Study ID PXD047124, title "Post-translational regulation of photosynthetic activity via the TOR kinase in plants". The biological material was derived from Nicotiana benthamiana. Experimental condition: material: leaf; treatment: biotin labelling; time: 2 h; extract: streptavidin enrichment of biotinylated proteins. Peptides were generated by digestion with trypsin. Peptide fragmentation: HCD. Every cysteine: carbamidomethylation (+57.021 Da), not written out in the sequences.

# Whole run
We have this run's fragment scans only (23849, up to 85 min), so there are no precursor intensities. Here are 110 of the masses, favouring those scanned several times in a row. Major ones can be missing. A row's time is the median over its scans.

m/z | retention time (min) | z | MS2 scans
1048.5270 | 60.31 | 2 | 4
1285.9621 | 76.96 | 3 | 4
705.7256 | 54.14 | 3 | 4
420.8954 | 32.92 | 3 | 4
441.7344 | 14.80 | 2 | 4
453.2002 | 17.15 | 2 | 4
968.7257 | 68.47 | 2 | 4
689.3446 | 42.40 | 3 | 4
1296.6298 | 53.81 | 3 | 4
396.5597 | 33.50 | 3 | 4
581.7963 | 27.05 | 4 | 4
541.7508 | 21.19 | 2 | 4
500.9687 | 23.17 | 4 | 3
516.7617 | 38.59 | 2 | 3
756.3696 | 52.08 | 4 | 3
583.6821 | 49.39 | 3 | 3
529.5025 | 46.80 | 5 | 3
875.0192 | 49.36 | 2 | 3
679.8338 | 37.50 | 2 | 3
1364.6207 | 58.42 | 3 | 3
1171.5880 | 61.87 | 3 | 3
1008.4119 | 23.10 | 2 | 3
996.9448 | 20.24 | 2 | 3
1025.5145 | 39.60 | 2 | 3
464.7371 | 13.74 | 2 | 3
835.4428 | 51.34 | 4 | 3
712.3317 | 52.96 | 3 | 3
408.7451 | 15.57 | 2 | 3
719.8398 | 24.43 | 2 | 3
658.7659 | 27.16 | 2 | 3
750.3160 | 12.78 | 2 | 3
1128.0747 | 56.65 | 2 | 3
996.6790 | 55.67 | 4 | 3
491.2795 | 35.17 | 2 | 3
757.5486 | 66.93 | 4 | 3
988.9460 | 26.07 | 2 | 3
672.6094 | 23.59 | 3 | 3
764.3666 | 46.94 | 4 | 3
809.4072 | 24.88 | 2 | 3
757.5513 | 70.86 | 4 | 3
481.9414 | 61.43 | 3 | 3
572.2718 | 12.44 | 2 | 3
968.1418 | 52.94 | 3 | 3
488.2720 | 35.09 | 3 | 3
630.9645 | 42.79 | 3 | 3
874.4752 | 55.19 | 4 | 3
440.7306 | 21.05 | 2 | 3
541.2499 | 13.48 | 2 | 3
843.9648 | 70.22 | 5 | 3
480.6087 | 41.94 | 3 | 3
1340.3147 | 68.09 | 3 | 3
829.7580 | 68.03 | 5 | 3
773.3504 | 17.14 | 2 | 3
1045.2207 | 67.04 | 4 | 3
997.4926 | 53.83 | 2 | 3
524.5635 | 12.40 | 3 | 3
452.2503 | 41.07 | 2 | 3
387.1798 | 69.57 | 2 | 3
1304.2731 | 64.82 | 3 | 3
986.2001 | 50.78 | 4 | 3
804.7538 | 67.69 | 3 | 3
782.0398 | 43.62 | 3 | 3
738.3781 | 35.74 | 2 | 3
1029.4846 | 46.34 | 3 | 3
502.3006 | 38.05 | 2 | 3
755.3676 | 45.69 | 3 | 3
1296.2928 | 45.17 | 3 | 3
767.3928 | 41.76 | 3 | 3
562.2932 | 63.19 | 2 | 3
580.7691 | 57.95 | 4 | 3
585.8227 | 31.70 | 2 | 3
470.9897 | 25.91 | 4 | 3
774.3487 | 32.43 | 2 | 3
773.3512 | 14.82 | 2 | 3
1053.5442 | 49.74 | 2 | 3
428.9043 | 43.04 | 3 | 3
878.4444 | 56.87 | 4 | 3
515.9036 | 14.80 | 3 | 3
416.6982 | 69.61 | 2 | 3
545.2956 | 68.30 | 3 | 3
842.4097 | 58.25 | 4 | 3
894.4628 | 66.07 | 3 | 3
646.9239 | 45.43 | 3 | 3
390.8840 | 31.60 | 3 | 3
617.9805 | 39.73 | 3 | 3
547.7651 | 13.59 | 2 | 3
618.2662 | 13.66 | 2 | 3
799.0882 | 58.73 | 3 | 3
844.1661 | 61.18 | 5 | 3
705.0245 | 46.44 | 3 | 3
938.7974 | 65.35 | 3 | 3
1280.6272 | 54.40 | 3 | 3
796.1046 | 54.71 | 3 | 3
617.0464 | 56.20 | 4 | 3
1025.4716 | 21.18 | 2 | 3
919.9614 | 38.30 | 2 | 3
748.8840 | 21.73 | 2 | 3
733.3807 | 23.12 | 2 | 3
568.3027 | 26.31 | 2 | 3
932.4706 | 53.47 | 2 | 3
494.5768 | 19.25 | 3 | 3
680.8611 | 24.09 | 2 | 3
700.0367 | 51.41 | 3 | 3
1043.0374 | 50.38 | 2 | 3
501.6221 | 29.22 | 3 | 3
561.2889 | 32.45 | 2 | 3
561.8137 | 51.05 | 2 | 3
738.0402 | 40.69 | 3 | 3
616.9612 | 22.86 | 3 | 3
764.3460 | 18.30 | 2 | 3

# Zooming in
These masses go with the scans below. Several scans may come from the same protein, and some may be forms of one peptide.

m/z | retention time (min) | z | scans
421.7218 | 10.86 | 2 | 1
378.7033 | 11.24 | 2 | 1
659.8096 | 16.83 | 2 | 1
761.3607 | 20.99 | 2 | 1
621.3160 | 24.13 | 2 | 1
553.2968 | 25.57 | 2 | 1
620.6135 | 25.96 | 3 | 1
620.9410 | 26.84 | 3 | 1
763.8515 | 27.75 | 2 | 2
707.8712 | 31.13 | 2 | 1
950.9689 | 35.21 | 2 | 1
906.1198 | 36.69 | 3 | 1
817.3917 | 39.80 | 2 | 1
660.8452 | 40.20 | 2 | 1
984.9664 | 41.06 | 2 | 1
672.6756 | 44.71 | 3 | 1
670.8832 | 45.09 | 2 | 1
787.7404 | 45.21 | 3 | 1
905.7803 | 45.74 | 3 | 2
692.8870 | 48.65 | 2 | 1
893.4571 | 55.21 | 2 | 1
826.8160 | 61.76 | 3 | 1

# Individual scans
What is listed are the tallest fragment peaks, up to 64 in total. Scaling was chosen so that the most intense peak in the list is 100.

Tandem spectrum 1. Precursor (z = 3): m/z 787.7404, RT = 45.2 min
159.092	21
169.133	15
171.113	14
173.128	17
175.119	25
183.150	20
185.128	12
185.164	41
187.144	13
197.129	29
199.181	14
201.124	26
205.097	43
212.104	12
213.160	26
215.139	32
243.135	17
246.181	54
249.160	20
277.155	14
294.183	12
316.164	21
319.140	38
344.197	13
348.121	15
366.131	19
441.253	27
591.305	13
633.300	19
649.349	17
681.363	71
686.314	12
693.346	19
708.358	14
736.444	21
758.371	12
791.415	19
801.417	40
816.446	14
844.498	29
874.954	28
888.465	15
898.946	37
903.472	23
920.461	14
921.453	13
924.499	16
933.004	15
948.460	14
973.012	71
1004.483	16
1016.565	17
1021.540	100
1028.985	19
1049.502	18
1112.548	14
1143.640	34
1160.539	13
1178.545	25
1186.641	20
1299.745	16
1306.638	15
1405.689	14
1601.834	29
Proposed sequence: FGNPPVFPVVKEEESIETDVK via the M+1 peak (90%); else FGNPPVFPVVKEEESVETEVK via the M+1 peak (5%)
Different peptides fit this precursor.
From: leucine--tRNA ligase (LOC107805395, A0A1S4B7I8, Nicotiana tabacum)
Annotated peaks (top candidate):
246.181,y2
591.305,y5
791.415,y7
920.461,y8
1049.502,y9
1178.545,y10
1306.638,y11
1601.834,y14
801.417,y14^2
874.954,y15^2
973.012,y17^2
1021.540,y18^2
681.363,y18^3
205.097,b2
319.140,b3
1160.539,y10-H2O
294.183,PPV internal
344.197,PVF internal
441.253,PPVF internal

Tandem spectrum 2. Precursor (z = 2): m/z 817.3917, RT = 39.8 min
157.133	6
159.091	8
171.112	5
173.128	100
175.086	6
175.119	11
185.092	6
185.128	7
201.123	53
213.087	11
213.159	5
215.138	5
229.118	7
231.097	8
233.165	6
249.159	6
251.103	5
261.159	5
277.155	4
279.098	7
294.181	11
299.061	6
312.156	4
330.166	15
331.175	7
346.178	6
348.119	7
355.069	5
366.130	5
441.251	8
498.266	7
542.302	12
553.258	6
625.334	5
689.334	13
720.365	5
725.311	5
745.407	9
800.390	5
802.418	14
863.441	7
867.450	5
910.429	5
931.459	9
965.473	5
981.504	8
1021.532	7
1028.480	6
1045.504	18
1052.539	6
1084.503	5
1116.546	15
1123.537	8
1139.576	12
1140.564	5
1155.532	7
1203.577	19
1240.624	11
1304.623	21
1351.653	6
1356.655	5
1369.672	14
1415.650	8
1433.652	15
Proposed sequence: TVETSANELM(ox)TFFK (99%)
From: Pyruvate dehydrogenase E1 component subunit alpha (LOC104232648, A0A1U7XB99, Nicotiana sylvestris)
Annotated peaks:
294.181,y2
441.251,y3
542.302,y4
689.334,y5
802.418,y6
931.459,y7
1045.504,y8
1116.546,y9
1203.577,y10
1304.623,y11
1433.652,y12
201.123,b2
330.166,b3
277.155,y2-NH3
625.334,y5-CH4SO
981.504,y8-CH4SO
1028.480,y8-NH3
1052.539,y9-CH4SO
1139.576,y10-CH4SO
1240.624,y11-CH4SO
1369.672,y12-CH4SO
1415.650,y12-H2O
312.156,b3-H2O
173.128,a2
213.087,ET-H2O internal
229.118,VE internal
231.097,ET internal

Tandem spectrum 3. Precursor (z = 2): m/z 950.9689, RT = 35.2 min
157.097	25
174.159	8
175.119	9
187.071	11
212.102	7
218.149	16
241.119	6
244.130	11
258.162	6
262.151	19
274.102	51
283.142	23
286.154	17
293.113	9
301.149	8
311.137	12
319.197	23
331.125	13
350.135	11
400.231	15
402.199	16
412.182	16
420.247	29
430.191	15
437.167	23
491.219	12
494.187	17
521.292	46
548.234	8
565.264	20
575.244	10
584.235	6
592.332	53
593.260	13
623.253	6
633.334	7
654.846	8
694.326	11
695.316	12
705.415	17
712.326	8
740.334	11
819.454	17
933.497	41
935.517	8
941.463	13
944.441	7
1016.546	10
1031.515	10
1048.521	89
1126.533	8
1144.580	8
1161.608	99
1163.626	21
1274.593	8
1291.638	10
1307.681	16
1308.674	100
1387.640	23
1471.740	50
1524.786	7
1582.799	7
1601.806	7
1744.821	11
Proposed sequence: GVSGEYFLDNNLATTTAK (99%)
From: Short-chain dehydrogenase TIC 32, chloroplastic-like (LOC104232624, A0A1U7XCJ6, Nicotiana sylvestris)
Annotated peaks:
218.149,y2
319.197,y3
420.247,y4
521.292,y5
592.332,y6
705.415,y7
819.454,y8
933.497,y9
1048.521,y10
1161.608,y11
1308.674,y12
654.846,y12^2
1471.740,y13
1744.821,y16
157.097,b2
244.130,b3
301.149,b4
430.191,b5
593.260,b6
740.334,b7
1144.580,y11-NH3
1291.638,y12-NH3
283.142,b4-H2O
412.182,b5-H2O
575.244,b6-H2O
402.199,a5
565.264,a6
712.326,a7
187.071,GE internal
274.102,SGE internal
293.113,EY internal
311.137,YF internal
350.135,GEY internal
437.167,SGEY internal

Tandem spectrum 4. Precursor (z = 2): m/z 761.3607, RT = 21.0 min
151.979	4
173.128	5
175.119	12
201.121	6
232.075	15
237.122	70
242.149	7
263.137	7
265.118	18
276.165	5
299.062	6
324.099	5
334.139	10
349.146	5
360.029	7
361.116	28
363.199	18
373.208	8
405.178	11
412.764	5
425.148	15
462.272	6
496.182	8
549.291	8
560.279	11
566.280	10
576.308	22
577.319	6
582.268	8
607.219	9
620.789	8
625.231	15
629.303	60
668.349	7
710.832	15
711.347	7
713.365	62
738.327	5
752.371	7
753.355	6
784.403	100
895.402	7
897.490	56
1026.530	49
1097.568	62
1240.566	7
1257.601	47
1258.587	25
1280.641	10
Proposed sequence: TYCAEIAHNVSTR (99%)
From: 60S ribosomal protein L32-1-like (LOC104222756, A0A1U7W147, Nicotiana sylvestris)
Annotated peaks:
175.119,y1
276.165,y2
363.199,y3
462.272,y4
576.308,y5
713.365,y6
784.403,y7
897.490,y8
1026.530,y9
1097.568,y10
549.291,y10^2
1257.601,y11
629.303,y11^2
710.832,y12^2
265.118,b2
425.148,b3
496.182,b4
625.231,b5
1240.566,y11-NH3
620.789,y11-NH3^2
607.219,b5-H2O
237.122,a2
232.075,CA internal
324.099,YC internal
361.116,CAE internal

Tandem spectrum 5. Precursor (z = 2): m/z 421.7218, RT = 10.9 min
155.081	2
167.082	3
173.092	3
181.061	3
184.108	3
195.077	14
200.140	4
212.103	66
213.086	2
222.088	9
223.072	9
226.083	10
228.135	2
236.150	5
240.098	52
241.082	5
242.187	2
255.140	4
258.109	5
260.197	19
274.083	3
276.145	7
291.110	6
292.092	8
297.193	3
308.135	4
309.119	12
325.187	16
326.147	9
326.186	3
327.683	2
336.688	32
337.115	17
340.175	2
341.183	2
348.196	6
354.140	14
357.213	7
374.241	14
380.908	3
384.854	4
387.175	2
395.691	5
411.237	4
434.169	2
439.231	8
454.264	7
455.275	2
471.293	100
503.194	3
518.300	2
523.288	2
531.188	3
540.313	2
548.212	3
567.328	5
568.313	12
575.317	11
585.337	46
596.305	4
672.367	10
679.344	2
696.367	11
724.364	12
Proposed sequence: EQNPNIK (99%)
From: Cysteine synthase (LOC104219371, A0A1U7W303, Nicotiana sylvestris)
Annotated peaks:
260.197,y2
374.241,y3
471.293,y4
236.150,y4^2
585.337,y5
258.109,b2
242.187,y2-H2O
357.213,y3-NH3
454.264,y4-NH3
568.313,y5-NH3
696.367,y6-NH3
240.098,b2-H2O
241.082,b2-NH3
354.140,b3-H2O
184.108,NP-CO internal
200.140,NI-CO internal
212.103,NP internal
228.135,NI internal
325.187,PNI internal
326.147,NPN internal
439.231,NPNI internal

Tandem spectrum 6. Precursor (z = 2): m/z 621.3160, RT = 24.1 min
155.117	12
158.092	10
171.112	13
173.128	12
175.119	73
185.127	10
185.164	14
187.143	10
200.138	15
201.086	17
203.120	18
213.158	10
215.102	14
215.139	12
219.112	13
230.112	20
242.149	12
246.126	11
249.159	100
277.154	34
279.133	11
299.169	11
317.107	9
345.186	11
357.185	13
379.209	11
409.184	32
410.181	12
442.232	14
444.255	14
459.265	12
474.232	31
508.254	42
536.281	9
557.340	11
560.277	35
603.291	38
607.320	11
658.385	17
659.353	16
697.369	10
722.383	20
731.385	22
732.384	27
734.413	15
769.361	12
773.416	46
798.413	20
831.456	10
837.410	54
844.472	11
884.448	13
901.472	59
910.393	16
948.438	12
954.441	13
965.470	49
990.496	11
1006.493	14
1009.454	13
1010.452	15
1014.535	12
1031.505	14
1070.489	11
Proposed sequence: YLQDTIVSM(ox)R (99%)
From: leucine--tRNA ligase (LOC107805395, A0A1S4B7I8, Nicotiana tabacum)
Annotated peaks:
175.119,y1
409.184,y3
508.254,y4
722.383,y6
837.410,y7
965.470,y8
277.154,b2
158.092,y1-NH3
345.186,y3-CH4SO
444.255,y4-CH4SO
557.340,y5-CH4SO
658.385,y6-CH4SO
773.416,y7-CH4SO
901.472,y8-CH4SO
948.438,y8-NH3
474.232,y8-H2O^2
249.159,a2

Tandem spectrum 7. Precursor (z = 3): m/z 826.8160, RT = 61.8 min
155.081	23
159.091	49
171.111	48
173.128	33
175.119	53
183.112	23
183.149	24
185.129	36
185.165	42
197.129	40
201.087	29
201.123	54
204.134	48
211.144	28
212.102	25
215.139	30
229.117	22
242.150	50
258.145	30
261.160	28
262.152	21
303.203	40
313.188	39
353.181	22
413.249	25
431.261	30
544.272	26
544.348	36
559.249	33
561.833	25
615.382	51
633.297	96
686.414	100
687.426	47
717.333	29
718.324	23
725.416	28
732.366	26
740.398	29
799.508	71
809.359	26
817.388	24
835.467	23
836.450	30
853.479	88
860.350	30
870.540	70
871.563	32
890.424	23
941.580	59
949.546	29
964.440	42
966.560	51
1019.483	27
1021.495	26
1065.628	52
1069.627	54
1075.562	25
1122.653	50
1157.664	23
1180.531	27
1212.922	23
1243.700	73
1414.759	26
Proposed sequence: QLALQEGLLVGISSGAAALAAIQVGK (98%)
From: Cysteine synthase (LOC104219371, A0A1U7W303, Nicotiana sylvestris)
Annotated peaks:
204.134,y2
303.203,y3
431.261,y4
544.348,y5
615.382,y6
686.414,y7
799.508,y8
870.540,y9
941.580,y10
1069.627,y12
1243.700,y14
242.150,b2
313.188,b3
740.398,b7
853.479,b8
966.560,b9
1065.628,b10
1122.653,b11
413.249,y4-H2O
835.467,b8-H2O
836.450,b8-NH3
949.546,b9-NH3
171.111,GL internal
173.128,IS-CO internal
183.112,IS-H2O internal
185.129,LA internal
201.123,IS internal
258.145,GIS internal

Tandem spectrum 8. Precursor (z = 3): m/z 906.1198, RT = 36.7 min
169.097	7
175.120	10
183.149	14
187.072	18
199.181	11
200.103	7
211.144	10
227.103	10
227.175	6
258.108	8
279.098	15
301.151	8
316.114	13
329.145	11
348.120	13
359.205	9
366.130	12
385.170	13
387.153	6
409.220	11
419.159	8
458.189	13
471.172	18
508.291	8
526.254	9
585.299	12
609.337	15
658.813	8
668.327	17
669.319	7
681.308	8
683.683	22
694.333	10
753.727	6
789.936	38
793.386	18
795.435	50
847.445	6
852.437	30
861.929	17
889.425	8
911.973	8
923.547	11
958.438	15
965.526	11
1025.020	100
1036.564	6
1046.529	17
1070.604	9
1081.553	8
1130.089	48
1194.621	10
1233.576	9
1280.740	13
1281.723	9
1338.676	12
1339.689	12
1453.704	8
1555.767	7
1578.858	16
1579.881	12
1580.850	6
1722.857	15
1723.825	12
Proposed sequence: AAGEEPLPEEDPSNPIFKPLPEPSR (99%)
From: Eukaryotic translation initiation factor 3 subunit H (LOC104217416, A0A1U7VU74, Nicotiana sylvestris)
Annotated peaks:
175.120,y1
359.205,y3
585.299,y5
795.435,y7
923.547,y8
1070.604,y9
1280.740,y11
1578.858,y14
789.936,y14^2
847.445,y15^2
911.973,y16^2
1025.020,y18^2
1081.553,y19^2
1130.089,y20^2
1194.621,y21^2
200.103,b3
329.145,b4
458.189,b5
668.327,b7
301.151,a4
183.149,PL-CO internal
187.072,GE internal
211.144,PL internal
227.103,EP internal
258.108,AGE internal
316.114,GEE internal
387.153,AGEE internal
471.172,PEED internal
681.308,PLPEED internal

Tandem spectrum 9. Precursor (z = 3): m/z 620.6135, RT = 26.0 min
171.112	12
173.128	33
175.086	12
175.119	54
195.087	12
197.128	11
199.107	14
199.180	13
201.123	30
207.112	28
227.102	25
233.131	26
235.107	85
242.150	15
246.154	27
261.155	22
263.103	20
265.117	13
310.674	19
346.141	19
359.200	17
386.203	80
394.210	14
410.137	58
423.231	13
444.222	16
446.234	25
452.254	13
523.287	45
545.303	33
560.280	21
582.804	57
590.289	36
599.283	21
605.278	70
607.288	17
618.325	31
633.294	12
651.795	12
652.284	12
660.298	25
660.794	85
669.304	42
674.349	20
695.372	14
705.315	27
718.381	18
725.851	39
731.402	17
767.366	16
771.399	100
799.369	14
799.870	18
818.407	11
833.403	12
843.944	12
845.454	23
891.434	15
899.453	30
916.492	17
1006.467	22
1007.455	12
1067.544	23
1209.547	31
Proposed sequence: DFM(ox)IQGGDFDKGNGTGGK (90%)
From: Peptidyl-prolyl cis-trans isomerase (LOC107802154, A0A1S4AWT3, Nicotiana tabacum)
Annotated peaks:
261.155,y3
590.289,y7
718.381,y8
833.403,y9
1209.547,y13
605.278,y13^2
669.304,y14^2
725.851,y15^2
799.369,y16^2
263.103,b2
410.137,b3
660.298,y14-H2O^2
660.794,y14-NH3^2
767.366,y16-CH4SO^2
346.141,b3-CH4SO
235.107,a2
599.283,precursor-CH4SO^3
799.870,y16^2+i

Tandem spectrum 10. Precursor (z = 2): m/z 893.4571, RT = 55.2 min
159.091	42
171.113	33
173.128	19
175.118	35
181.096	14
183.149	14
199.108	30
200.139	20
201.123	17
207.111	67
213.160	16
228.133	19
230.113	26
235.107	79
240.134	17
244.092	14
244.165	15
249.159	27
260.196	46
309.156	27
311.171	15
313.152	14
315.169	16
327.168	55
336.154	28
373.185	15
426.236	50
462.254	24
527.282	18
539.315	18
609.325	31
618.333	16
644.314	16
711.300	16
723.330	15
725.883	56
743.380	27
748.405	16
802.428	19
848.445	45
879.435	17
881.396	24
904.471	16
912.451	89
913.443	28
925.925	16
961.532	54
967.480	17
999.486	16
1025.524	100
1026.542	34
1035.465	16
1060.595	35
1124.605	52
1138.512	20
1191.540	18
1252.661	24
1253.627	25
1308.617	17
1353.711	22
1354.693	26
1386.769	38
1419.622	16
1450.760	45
Proposed sequence: SFTPTQVLGM(ox)VFSDLK (99%)
From: a variant or close relative of Heat shock 70 kDa protein 15-like (LOC107784103, A0A1S3Z8Y2, Nicotiana tabacum)
Annotated peaks:
260.196,y2
462.254,y4
609.325,y5
912.451,y8
1025.524,y9
1124.605,y10
1252.661,y11
1353.711,y12
1450.760,y13
725.883,y13^2
235.107,b2
336.154,b3
848.445,y8-CH4SO
961.532,y9-CH4SO
1386.769,y13-CH4SO
644.314,b6-H2O
743.380,b7-H2O
207.111,a2
309.156,PTQ-H2O internal
327.168,PTQ internal
426.236,PTQV internal
539.315,PTQVL internal

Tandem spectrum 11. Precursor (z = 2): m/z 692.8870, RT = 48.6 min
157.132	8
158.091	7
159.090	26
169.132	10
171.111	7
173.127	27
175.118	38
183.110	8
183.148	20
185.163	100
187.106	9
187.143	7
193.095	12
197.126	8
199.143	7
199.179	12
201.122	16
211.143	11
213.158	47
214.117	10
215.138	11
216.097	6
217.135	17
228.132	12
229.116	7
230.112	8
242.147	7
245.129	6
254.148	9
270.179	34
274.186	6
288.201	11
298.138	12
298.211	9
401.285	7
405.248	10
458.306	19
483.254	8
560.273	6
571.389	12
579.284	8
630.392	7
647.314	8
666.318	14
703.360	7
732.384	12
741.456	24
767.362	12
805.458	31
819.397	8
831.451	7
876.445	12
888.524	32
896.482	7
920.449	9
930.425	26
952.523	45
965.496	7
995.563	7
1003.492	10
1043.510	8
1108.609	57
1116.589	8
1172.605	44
Proposed sequence: VLGYFSM(ox)IGLLR (99%)
From: Eukaryotic translation initiation factor 3 subunit L (LOC104230924, A0A1U7X6P0, Nicotiana sylvestris)
Annotated peaks:
175.118,y1
288.201,y2
401.285,y3
458.306,y4
571.389,y5
805.458,y7
952.523,y8
1172.605,y10
213.158,b2
270.179,b3
158.091,y1-NH3
741.456,y7-CH4SO
888.524,y8-CH4SO
1108.609,y10-CH4SO
185.163,a2

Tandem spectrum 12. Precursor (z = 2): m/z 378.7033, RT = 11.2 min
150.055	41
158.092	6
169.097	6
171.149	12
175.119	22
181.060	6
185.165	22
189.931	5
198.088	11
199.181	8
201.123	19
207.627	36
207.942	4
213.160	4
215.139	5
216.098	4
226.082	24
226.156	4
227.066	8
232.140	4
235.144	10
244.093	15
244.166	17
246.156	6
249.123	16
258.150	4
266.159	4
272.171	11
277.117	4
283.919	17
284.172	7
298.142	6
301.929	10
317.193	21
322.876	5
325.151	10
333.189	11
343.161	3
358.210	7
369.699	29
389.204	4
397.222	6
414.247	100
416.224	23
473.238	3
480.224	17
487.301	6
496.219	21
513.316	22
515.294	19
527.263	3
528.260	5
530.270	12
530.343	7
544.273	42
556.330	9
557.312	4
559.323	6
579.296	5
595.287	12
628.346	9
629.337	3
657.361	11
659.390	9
Proposed sequence: QDVPAAR (99%)
From: ADP-ribosylation factor GTPase-activating protein AGD5 isoform X1 (LOC107775182, A0A1S3YED5, Nicotiana tabacum)
Annotated peaks:
175.119,y1
246.156,y2
317.193,y3
414.247,y4
207.627,y4^2
513.316,y5
628.346,y6
244.093,b2
343.161,b3
158.092,y1-NH3
397.222,y4-NH3
226.082,b2-H2O
227.066,b2-NH3
325.151,b3-H2O
216.098,a2
369.699,precursor-H2O^2

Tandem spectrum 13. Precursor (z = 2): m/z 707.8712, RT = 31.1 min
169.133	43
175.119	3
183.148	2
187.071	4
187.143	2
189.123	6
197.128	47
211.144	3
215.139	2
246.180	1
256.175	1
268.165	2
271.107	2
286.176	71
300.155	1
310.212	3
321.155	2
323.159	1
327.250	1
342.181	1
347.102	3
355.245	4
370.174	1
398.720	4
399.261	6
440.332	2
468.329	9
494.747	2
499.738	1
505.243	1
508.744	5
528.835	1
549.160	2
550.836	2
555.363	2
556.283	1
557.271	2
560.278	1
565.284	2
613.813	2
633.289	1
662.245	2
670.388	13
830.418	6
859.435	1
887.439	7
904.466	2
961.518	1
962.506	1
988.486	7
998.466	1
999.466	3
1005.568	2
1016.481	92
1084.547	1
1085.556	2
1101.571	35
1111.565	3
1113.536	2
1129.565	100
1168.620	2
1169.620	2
Proposed sequence: RVVISDCGELPVA (99%)
From: Peptidyl-prolyl cis-trans isomerase (LOC107802154, A0A1S4AWT3, Nicotiana tabacum)
Annotated peaks:
189.123,y2
286.176,y3
399.261,y4
256.175,b2
355.245,b3
468.329,b4
555.363,b5
670.388,b6
830.418,b7
887.439,b8
1016.481,b9
508.744,b9^2
1129.565,b10
565.284,b10^2
613.813,b11^2
268.165,y3-H2O
998.466,b9-H2O
499.738,b9-H2O^2
1111.565,b10-H2O
556.283,b10-H2O^2
327.250,a3
440.332,a4
988.486,a9
1101.571,a10
169.133,PV-CO internal
183.148,LP-CO internal
187.071,GE internal
197.128,PV internal
211.144,LP internal
300.155,GEL internal
310.212,LPV internal
347.102,CGE internal

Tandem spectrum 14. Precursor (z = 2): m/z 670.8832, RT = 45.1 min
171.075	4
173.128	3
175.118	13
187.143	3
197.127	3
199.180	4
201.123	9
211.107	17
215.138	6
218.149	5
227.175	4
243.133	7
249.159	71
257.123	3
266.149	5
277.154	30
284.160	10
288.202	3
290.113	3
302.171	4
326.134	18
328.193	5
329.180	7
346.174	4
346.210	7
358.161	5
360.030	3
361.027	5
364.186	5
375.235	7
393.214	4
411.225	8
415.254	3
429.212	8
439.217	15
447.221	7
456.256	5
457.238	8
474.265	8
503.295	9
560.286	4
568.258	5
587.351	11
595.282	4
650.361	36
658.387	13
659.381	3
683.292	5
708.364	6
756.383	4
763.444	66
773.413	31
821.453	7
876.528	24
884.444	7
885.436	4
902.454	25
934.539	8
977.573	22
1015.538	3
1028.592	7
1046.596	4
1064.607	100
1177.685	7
Proposed sequence: YLSTILFQSIR (99%)
From: Cysteine synthase (LOC104219371, A0A1U7W303, Nicotiana sylvestris)
Annotated peaks:
175.118,y1
288.202,y2
375.235,y3
503.295,y4
650.361,y5
763.444,y6
876.528,y7
977.573,y8
1064.607,y9
1177.685,y10
277.154,b2
364.186,b3
1046.596,y9-H2O
346.174,b3-H2O
447.221,b4-H2O
249.159,a2
173.128,LS-CO internal
187.143,TI-CO internal
197.127,TI-H2O internal
199.180,IL-CO internal
201.123,LS internal
215.138,TI internal
227.175,IL internal
284.160,LST-H2O internal
302.171,LST internal
329.180,QSI internal
415.254,LSTI internal
Likely also present: YGSVLLLEFGSR (2+, m/z 670.86): y5 595.282, y6 708.364, y7 821.453, y8 934.539

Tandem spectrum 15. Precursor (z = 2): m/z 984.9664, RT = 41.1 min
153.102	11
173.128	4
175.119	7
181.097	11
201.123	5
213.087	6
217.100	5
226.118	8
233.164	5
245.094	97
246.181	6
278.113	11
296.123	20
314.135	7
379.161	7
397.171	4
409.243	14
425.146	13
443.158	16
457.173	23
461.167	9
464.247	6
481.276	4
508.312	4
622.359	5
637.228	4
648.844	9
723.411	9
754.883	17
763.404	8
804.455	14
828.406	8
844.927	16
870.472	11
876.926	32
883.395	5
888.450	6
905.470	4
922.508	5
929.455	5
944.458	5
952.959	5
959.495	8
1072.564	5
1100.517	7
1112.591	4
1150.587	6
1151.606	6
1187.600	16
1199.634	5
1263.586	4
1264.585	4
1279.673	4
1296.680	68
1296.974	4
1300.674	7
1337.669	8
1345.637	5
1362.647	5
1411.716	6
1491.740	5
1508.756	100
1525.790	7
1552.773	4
Proposed sequence: ESPM(ox)PDPSELFTNVYVK (99%)
From: Pyruvate dehydrogenase E1 component subunit alpha (LOC104232648, A0A1U7XB99, Nicotiana sylvestris)
Annotated peaks:
246.181,y2
409.243,y3
508.312,y4
622.359,y5
723.411,y6
870.472,y7
1112.591,y9
1199.634,y10
1296.680,y11
648.844,y11^2
1411.716,y12
1508.756,y13
754.883,y13^2
828.406,y14^2
876.926,y15^2
314.135,b3
461.167,b4
1279.673,y11-NH3
1491.740,y13-NH3
844.927,y15-CH4SO^2
296.123,b3-H2O
397.171,b4-CH4SO
443.158,b4-H2O
952.959,precursor-CH4SO^2
213.087,PD internal
217.100,PM(ox)-CO internal
245.094,PM(ox) internal
457.173,PM(ox)PD internal

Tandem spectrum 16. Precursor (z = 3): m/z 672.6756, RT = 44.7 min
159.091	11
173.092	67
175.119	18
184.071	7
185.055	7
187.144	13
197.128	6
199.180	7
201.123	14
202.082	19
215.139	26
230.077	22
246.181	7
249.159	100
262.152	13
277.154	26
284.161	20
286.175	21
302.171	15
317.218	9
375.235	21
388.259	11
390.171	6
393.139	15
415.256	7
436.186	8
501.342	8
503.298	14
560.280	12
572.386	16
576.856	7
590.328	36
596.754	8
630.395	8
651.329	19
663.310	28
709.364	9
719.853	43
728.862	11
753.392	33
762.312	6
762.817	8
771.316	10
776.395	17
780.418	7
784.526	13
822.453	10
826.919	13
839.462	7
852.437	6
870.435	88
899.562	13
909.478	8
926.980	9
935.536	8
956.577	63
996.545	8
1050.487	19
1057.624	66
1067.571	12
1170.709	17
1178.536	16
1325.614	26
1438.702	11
Compared with scan 14, the neutral mass is about 675.25 Da heavier. The peaks in common include scan 14's b2. Moved by the same mass: that scan's y3 to 1050.487 (y8 here), y4 to 1178.536 (y9 here), y5 to 1325.614 (y10 here), y6 to 1438.702 (y11 here).
Proposed sequence: YLSTILFQSIREECEK (99%)
From: Cysteine synthase (LOC104219371, A0A1U7W303, Nicotiana sylvestris)
Annotated peaks:
436.186,y3
1050.487,y8
1178.536,y9
1325.614,y10
663.310,y10^2
1438.702,y11
719.853,y11^2
776.395,y12^2
826.919,y13^2
870.435,y14^2
926.980,y15^2
277.154,b2
249.159,a2
284.161,LST-H2O internal
302.171,LST internal
415.256,LSTI internal

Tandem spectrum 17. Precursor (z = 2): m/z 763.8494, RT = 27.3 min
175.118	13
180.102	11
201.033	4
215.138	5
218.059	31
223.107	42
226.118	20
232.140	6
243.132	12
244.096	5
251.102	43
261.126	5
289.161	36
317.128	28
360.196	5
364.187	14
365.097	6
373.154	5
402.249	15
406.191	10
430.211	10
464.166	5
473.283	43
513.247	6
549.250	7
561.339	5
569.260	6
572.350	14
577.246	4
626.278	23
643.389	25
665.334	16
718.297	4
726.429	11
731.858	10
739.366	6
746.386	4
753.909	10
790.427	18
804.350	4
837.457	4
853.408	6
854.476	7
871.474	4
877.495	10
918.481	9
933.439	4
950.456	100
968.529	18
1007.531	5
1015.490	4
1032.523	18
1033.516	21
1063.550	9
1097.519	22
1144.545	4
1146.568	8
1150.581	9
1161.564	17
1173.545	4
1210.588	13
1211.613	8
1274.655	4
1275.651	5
Proposed sequence: GCVLM(ox)PNIGYGSDK (99%)
From: 60S ribosomal protein L32-1-like (LOC104222756, A0A1U7W147, Nicotiana sylvestris)
Annotated peaks:
406.191,y4
569.260,y5
626.278,y6
739.366,y7
853.408,y8
950.456,y9
549.250,y10^2
1210.588,y11
218.059,b2
317.128,b3
430.211,b4
577.246,b5
933.439,y9-NH3
513.247,b5-CH4SO
360.196,VLM(ox) internal
Likely also present: SYLENQM(ox)AVALGGR (2+, m/z 762.88): y1 175.118, y2 232.140, b2 251.102, y3 289.161, b3 364.187, y5 473.283, y6 572.350, y7 643.389, y8 790.427, y9 918.481, y10 1032.523, y11 1161.564, y12 1274.655

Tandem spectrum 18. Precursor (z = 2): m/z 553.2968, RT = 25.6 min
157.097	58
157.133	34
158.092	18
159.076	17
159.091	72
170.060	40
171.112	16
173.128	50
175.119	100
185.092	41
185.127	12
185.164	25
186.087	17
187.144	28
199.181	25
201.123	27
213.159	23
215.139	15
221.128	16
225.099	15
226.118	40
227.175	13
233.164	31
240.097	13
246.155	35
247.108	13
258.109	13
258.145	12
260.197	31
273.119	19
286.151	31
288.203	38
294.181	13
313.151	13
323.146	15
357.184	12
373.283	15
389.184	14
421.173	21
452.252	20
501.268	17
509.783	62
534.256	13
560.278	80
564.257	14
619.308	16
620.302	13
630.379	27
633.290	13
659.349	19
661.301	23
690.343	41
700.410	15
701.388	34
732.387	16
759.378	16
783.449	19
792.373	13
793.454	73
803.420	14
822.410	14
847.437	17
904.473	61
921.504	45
Proposed sequence: SPQYEQILK (99%)
From: Eukaryotic translation initiation factor 3 subunit L (LOC104230924, A0A1U7X6P0, Nicotiana sylvestris)
Annotated peaks:
260.197,y2
373.283,y3
630.379,y5
793.454,y6
921.504,y7
509.783,y8^2
185.092,b2
313.151,b3
904.473,y7-NH3
452.252,y7-H2O^2
501.268,y8-NH3^2
157.097,a2
389.184,PQY internal
421.173,QYE internal
534.256,YEQI internal

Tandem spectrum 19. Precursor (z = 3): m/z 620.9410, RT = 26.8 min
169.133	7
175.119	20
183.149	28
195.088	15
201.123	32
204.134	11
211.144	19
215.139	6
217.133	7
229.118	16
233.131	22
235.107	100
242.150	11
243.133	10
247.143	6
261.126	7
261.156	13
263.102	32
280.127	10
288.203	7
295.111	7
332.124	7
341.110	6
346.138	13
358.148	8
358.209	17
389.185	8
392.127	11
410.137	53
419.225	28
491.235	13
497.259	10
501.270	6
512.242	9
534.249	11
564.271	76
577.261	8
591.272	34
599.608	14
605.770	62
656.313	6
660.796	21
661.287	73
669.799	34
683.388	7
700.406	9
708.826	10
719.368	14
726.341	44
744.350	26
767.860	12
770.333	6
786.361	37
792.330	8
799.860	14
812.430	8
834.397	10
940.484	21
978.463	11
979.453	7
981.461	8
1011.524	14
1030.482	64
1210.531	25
Compared with scan 9, this peptide measures about 0.98 Da heavier. The peaks in common include scan 9's b2, b3 and y3. Shifted by that mass, divided by the ion's charge: that scan's y7 to 591.272, y8 to 719.368, y9 to 834.397, y13 to 1210.531, y13^2 to 605.770.
Proposed sequence: DFM(ox)IQGGDFDKGN(deam)GTGGK (99%)
From: Peptidyl-prolyl cis-trans isomerase (LOC107802154, A0A1S4AWT3, Nicotiana tabacum)
Annotated peaks:
204.134,y2
261.156,y3
419.225,y5
534.249,y6
591.272,y7
719.368,y8
834.397,y9
981.461,y10
491.235,y10^2
577.261,y12^2
1210.531,y13
605.770,y13^2
669.799,y14^2
726.341,y15^2
799.860,y16^2
263.102,b2
410.137,b3
660.796,y14-H2O^2
661.287,y14-NH3^2
767.860,y16-CH4SO^2
346.138,b3-CH4SO
392.127,b3-H2O
235.107,a2
599.608,precursor-CH4SO^3
233.131,M(ox)I-CO internal
242.150,IQ internal
261.126,M(ox)I internal
295.111,FM(ox) internal
389.185,M(ox)IQ internal

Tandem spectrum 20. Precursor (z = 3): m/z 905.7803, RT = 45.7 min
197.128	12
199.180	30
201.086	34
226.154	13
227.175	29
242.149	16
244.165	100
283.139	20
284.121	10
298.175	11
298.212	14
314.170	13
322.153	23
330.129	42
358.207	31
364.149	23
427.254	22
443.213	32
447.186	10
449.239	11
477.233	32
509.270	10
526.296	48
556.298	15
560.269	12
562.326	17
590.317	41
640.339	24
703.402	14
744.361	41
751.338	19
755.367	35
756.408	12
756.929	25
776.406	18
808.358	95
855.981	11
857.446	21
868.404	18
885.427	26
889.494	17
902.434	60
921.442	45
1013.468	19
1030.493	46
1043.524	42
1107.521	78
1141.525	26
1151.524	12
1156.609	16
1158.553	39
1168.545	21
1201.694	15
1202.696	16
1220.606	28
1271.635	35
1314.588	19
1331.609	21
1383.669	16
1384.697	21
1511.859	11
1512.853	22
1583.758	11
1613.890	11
Proposed sequence: AEEILNNTPDAYILQQFDNPANPK (99%)
From: Cysteine synthase (LOC104219371, A0A1U7W303, Nicotiana sylvestris)
Annotated peaks:
244.165,y2
358.207,y3
526.296,y5
640.339,y6
755.367,y7
902.434,y8
1030.493,y9
1158.553,y10
1271.635,y11
201.086,b2
330.129,b3
443.213,b4
556.298,b5
885.427,b8
1168.545,b11
1331.609,b12
226.154,y2-H2O
509.270,y5-NH3
1013.468,y9-NH3
1141.525,y10-NH3
868.404,b8-NH3
1151.524,b11-NH3
1314.588,b12-NH3
199.180,IL-CO internal
227.175,IL internal
242.149,LQ internal
283.139,NPA internal
447.186,PDAY internal
560.269,PDAYI internal

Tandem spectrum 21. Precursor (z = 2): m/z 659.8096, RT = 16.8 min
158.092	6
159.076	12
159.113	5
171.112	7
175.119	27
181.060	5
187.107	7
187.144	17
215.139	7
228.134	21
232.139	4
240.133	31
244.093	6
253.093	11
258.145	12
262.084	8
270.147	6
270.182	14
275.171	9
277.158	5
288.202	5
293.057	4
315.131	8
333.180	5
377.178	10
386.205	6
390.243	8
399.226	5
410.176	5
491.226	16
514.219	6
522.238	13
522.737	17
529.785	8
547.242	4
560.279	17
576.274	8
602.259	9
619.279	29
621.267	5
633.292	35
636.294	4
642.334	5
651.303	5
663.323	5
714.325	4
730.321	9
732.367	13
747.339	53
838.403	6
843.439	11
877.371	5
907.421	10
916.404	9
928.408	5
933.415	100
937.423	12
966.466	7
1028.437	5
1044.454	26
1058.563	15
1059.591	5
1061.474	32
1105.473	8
Proposed sequence: ASVQWQQNSDR (99%)
From: ADP-ribosylation factor GTPase-activating protein AGD5 isoform X1 (LOC107775182, A0A1S3YED5, Nicotiana tabacum)
Annotated peaks:
175.119,y1
377.178,y3
491.226,y4
619.279,y5
747.339,y6
933.415,y7
1061.474,y8
159.076,b2
258.145,b3
386.205,b4
158.092,y1-NH3
602.259,y5-NH3
1044.454,y8-NH3
522.238,y8-H2O^2
240.133,b3-H2O
651.303,precursor-NH3^2
159.113,SV-CO internal
187.107,SV internal
228.134,VQ internal
522.737,y8-H2O^2+i

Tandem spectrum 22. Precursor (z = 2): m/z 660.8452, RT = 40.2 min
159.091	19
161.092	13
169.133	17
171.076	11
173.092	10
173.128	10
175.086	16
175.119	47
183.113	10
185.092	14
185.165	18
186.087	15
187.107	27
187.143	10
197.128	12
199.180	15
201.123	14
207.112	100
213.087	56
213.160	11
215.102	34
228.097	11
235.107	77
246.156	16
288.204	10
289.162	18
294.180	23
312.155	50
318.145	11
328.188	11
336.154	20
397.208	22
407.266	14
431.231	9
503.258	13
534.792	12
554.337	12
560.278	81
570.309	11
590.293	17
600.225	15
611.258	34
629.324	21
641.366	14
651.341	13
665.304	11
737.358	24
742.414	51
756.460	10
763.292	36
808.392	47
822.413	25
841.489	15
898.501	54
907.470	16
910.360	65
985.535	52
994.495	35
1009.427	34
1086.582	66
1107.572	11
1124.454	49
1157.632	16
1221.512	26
Proposed sequence: YATSGVTSFLFK (99%)
From: aspartyl aminopeptidase (LOC104248413, A0A1U7YUT6, Nicotiana sylvestris)
Annotated peaks:
294.180,y2
407.266,y3
554.337,y4
641.366,y5
742.414,y6
841.489,y7
898.501,y8
985.535,y9
1086.582,y10
1157.632,y11
235.107,b2
336.154,b3
534.792,y10-H2O^2
570.309,y11-H2O^2
318.145,b3-H2O
207.112,a2
Likely also present: DVLSVAFSVDNR (2+, m/z 661.34): y1 175.119, b2 215.102, y2 289.162, b3 328.188, y4 503.258, y5 590.293, y6 737.358, y7 808.392, y9 994.495, y10 1107.572

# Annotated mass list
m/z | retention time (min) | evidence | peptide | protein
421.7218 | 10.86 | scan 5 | EQNPNIK | Cysteine synthase (A0A1U7W303)
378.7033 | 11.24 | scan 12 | QDVPAAR | ADP-ribosylation factor GTPase-activating protein AGD5 isoform X1 (A0A1S3YED5)
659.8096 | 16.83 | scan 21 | ASVQWQQNSDR | ADP-ribosylation factor GTPase-activating protein AGD5 isoform X1 (A0A1S3YED5)
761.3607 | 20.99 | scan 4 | TYCAEIAHNVSTR | 60S ribosomal protein L32-1-like (A0A1U7W147)
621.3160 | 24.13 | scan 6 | YLQDTIVSM(ox)R | leucine--tRNA ligase (A0A1S4B7I8)
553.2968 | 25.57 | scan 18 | SPQYEQILK | Eukaryotic translation initiation factor 3 subunit L (A0A1U7X6P0)
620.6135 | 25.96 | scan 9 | DFM(ox)IQGGDFDKGNGTGGK | Peptidyl-prolyl cis-trans isomerase (A0A1S4AWT3)
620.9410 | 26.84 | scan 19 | DFM(ox)IQGGDFDKGN(deam)GTGGK | Peptidyl-prolyl cis-trans isomerase (A0A1S4AWT3)
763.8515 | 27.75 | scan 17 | GCVLM(ox)PNIGYGSDK | 60S ribosomal protein L32-1-like (A0A1U7W147)
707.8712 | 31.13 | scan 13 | RVVISDCGELPVA | Peptidyl-prolyl cis-trans isomerase (A0A1S4AWT3)
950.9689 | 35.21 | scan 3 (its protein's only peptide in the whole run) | GVSGEYFLDNNLATTTAK | Short-chain dehydrogenase TIC 32, chloroplastic-like (A0A1U7XCJ6) (rests on one peptide)
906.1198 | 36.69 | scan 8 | AAGEEPLPEEDPSNPIFKPLPEPSR | Eukaryotic translation initiation factor 3 subunit H (A0A1U7VU74)
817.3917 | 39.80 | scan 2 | TVETSANELM(ox)TFFK | Pyruvate dehydrogenase E1 component subunit alpha (A0A1U7XB99)
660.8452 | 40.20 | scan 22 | YATSGVTSFLFK | aspartyl aminopeptidase (A0A1U7YUT6)
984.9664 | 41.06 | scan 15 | ESPM(ox)PDPSELFTNVYVK | Pyruvate dehydrogenase E1 component subunit alpha (A0A1U7XB99)
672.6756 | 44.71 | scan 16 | YLSTILFQSIREECEK | Cysteine synthase (A0A1U7W303)
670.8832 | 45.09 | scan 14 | YLSTILFQSIR | Cysteine synthase (A0A1U7W303)
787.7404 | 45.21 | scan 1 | FGNPPVFPVVKEEESIETDVK via the M+1 peak | leucine--tRNA ligase (A0A1S4B7I8)
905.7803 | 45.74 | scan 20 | AEEILNNTPDAYILQQFDNPANPK | Cysteine synthase (A0A1U7W303)
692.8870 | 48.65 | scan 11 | VLGYFSM(ox)IGLLR | Eukaryotic translation initiation factor 3 subunit L (A0A1U7X6P0)
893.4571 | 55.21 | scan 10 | SFTPTQVLGM(ox)VFSDLK | a variant or close relative of Heat shock 70 kDa protein 15-like (A0A1S3Z8Y2)
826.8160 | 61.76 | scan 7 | QLALQEGLLVGISSGAAALAAIQVGK | Cysteine synthase (A0A1U7W303)

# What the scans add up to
- Scans 1 and 6: 2 peptides of leucine--tRNA ligase (LOC107805395, A0A1S4B7I8, Nicotiana tabacum). These scans cover residues 112-132 and 905-914 of its 1080 residues.
- Scans 2 and 15: 2 peptides of Pyruvate dehydrogenase E1 component subunit alpha (LOC104232648, A0A1U7XB99, Nicotiana sylvestris). These scans cover residues 54-67 and 357-373 of its 392 residues.
- Scans 4 and 17: 2 peptides of 60S ribosomal protein L32-1-like (LOC104222756, A0A1U7W147, Nicotiana sylvestris). These scans cover residues 49-62 and 92-104 of its 133 residues.
- Scans 5, 7, 14, 16 and 20: 5 peptides of Cysteine synthase (LOC104219371, A0A1U7W303, Nicotiana sylvestris). These scans cover residues 197-220, 260-266, 322-347 and 367-382 of its 387 residues.
- Scans 9, 13 and 19: 2 peptides of Peptidyl-prolyl cis-trans isomerase (LOC107802154, A0A1S4AWT3, Nicotiana tabacum). These scans cover residues 139-156 and 236-248 of its 248 residues.
- Scans 11 and 18: 2 peptides of Eukaryotic translation initiation factor 3 subunit L (LOC104230924, A0A1U7X6P0, Nicotiana sylvestris). These scans cover residues 225-236 and 310-318 of its 517 residues.
- Scans 12 and 21: 2 peptides of ADP-ribosylation factor GTPase-activating protein AGD5 isoform X1 (LOC107775182, A0A1S3YED5, Nicotiana tabacum). These scans cover residues 140-150 and 176-182 of its 467 residues.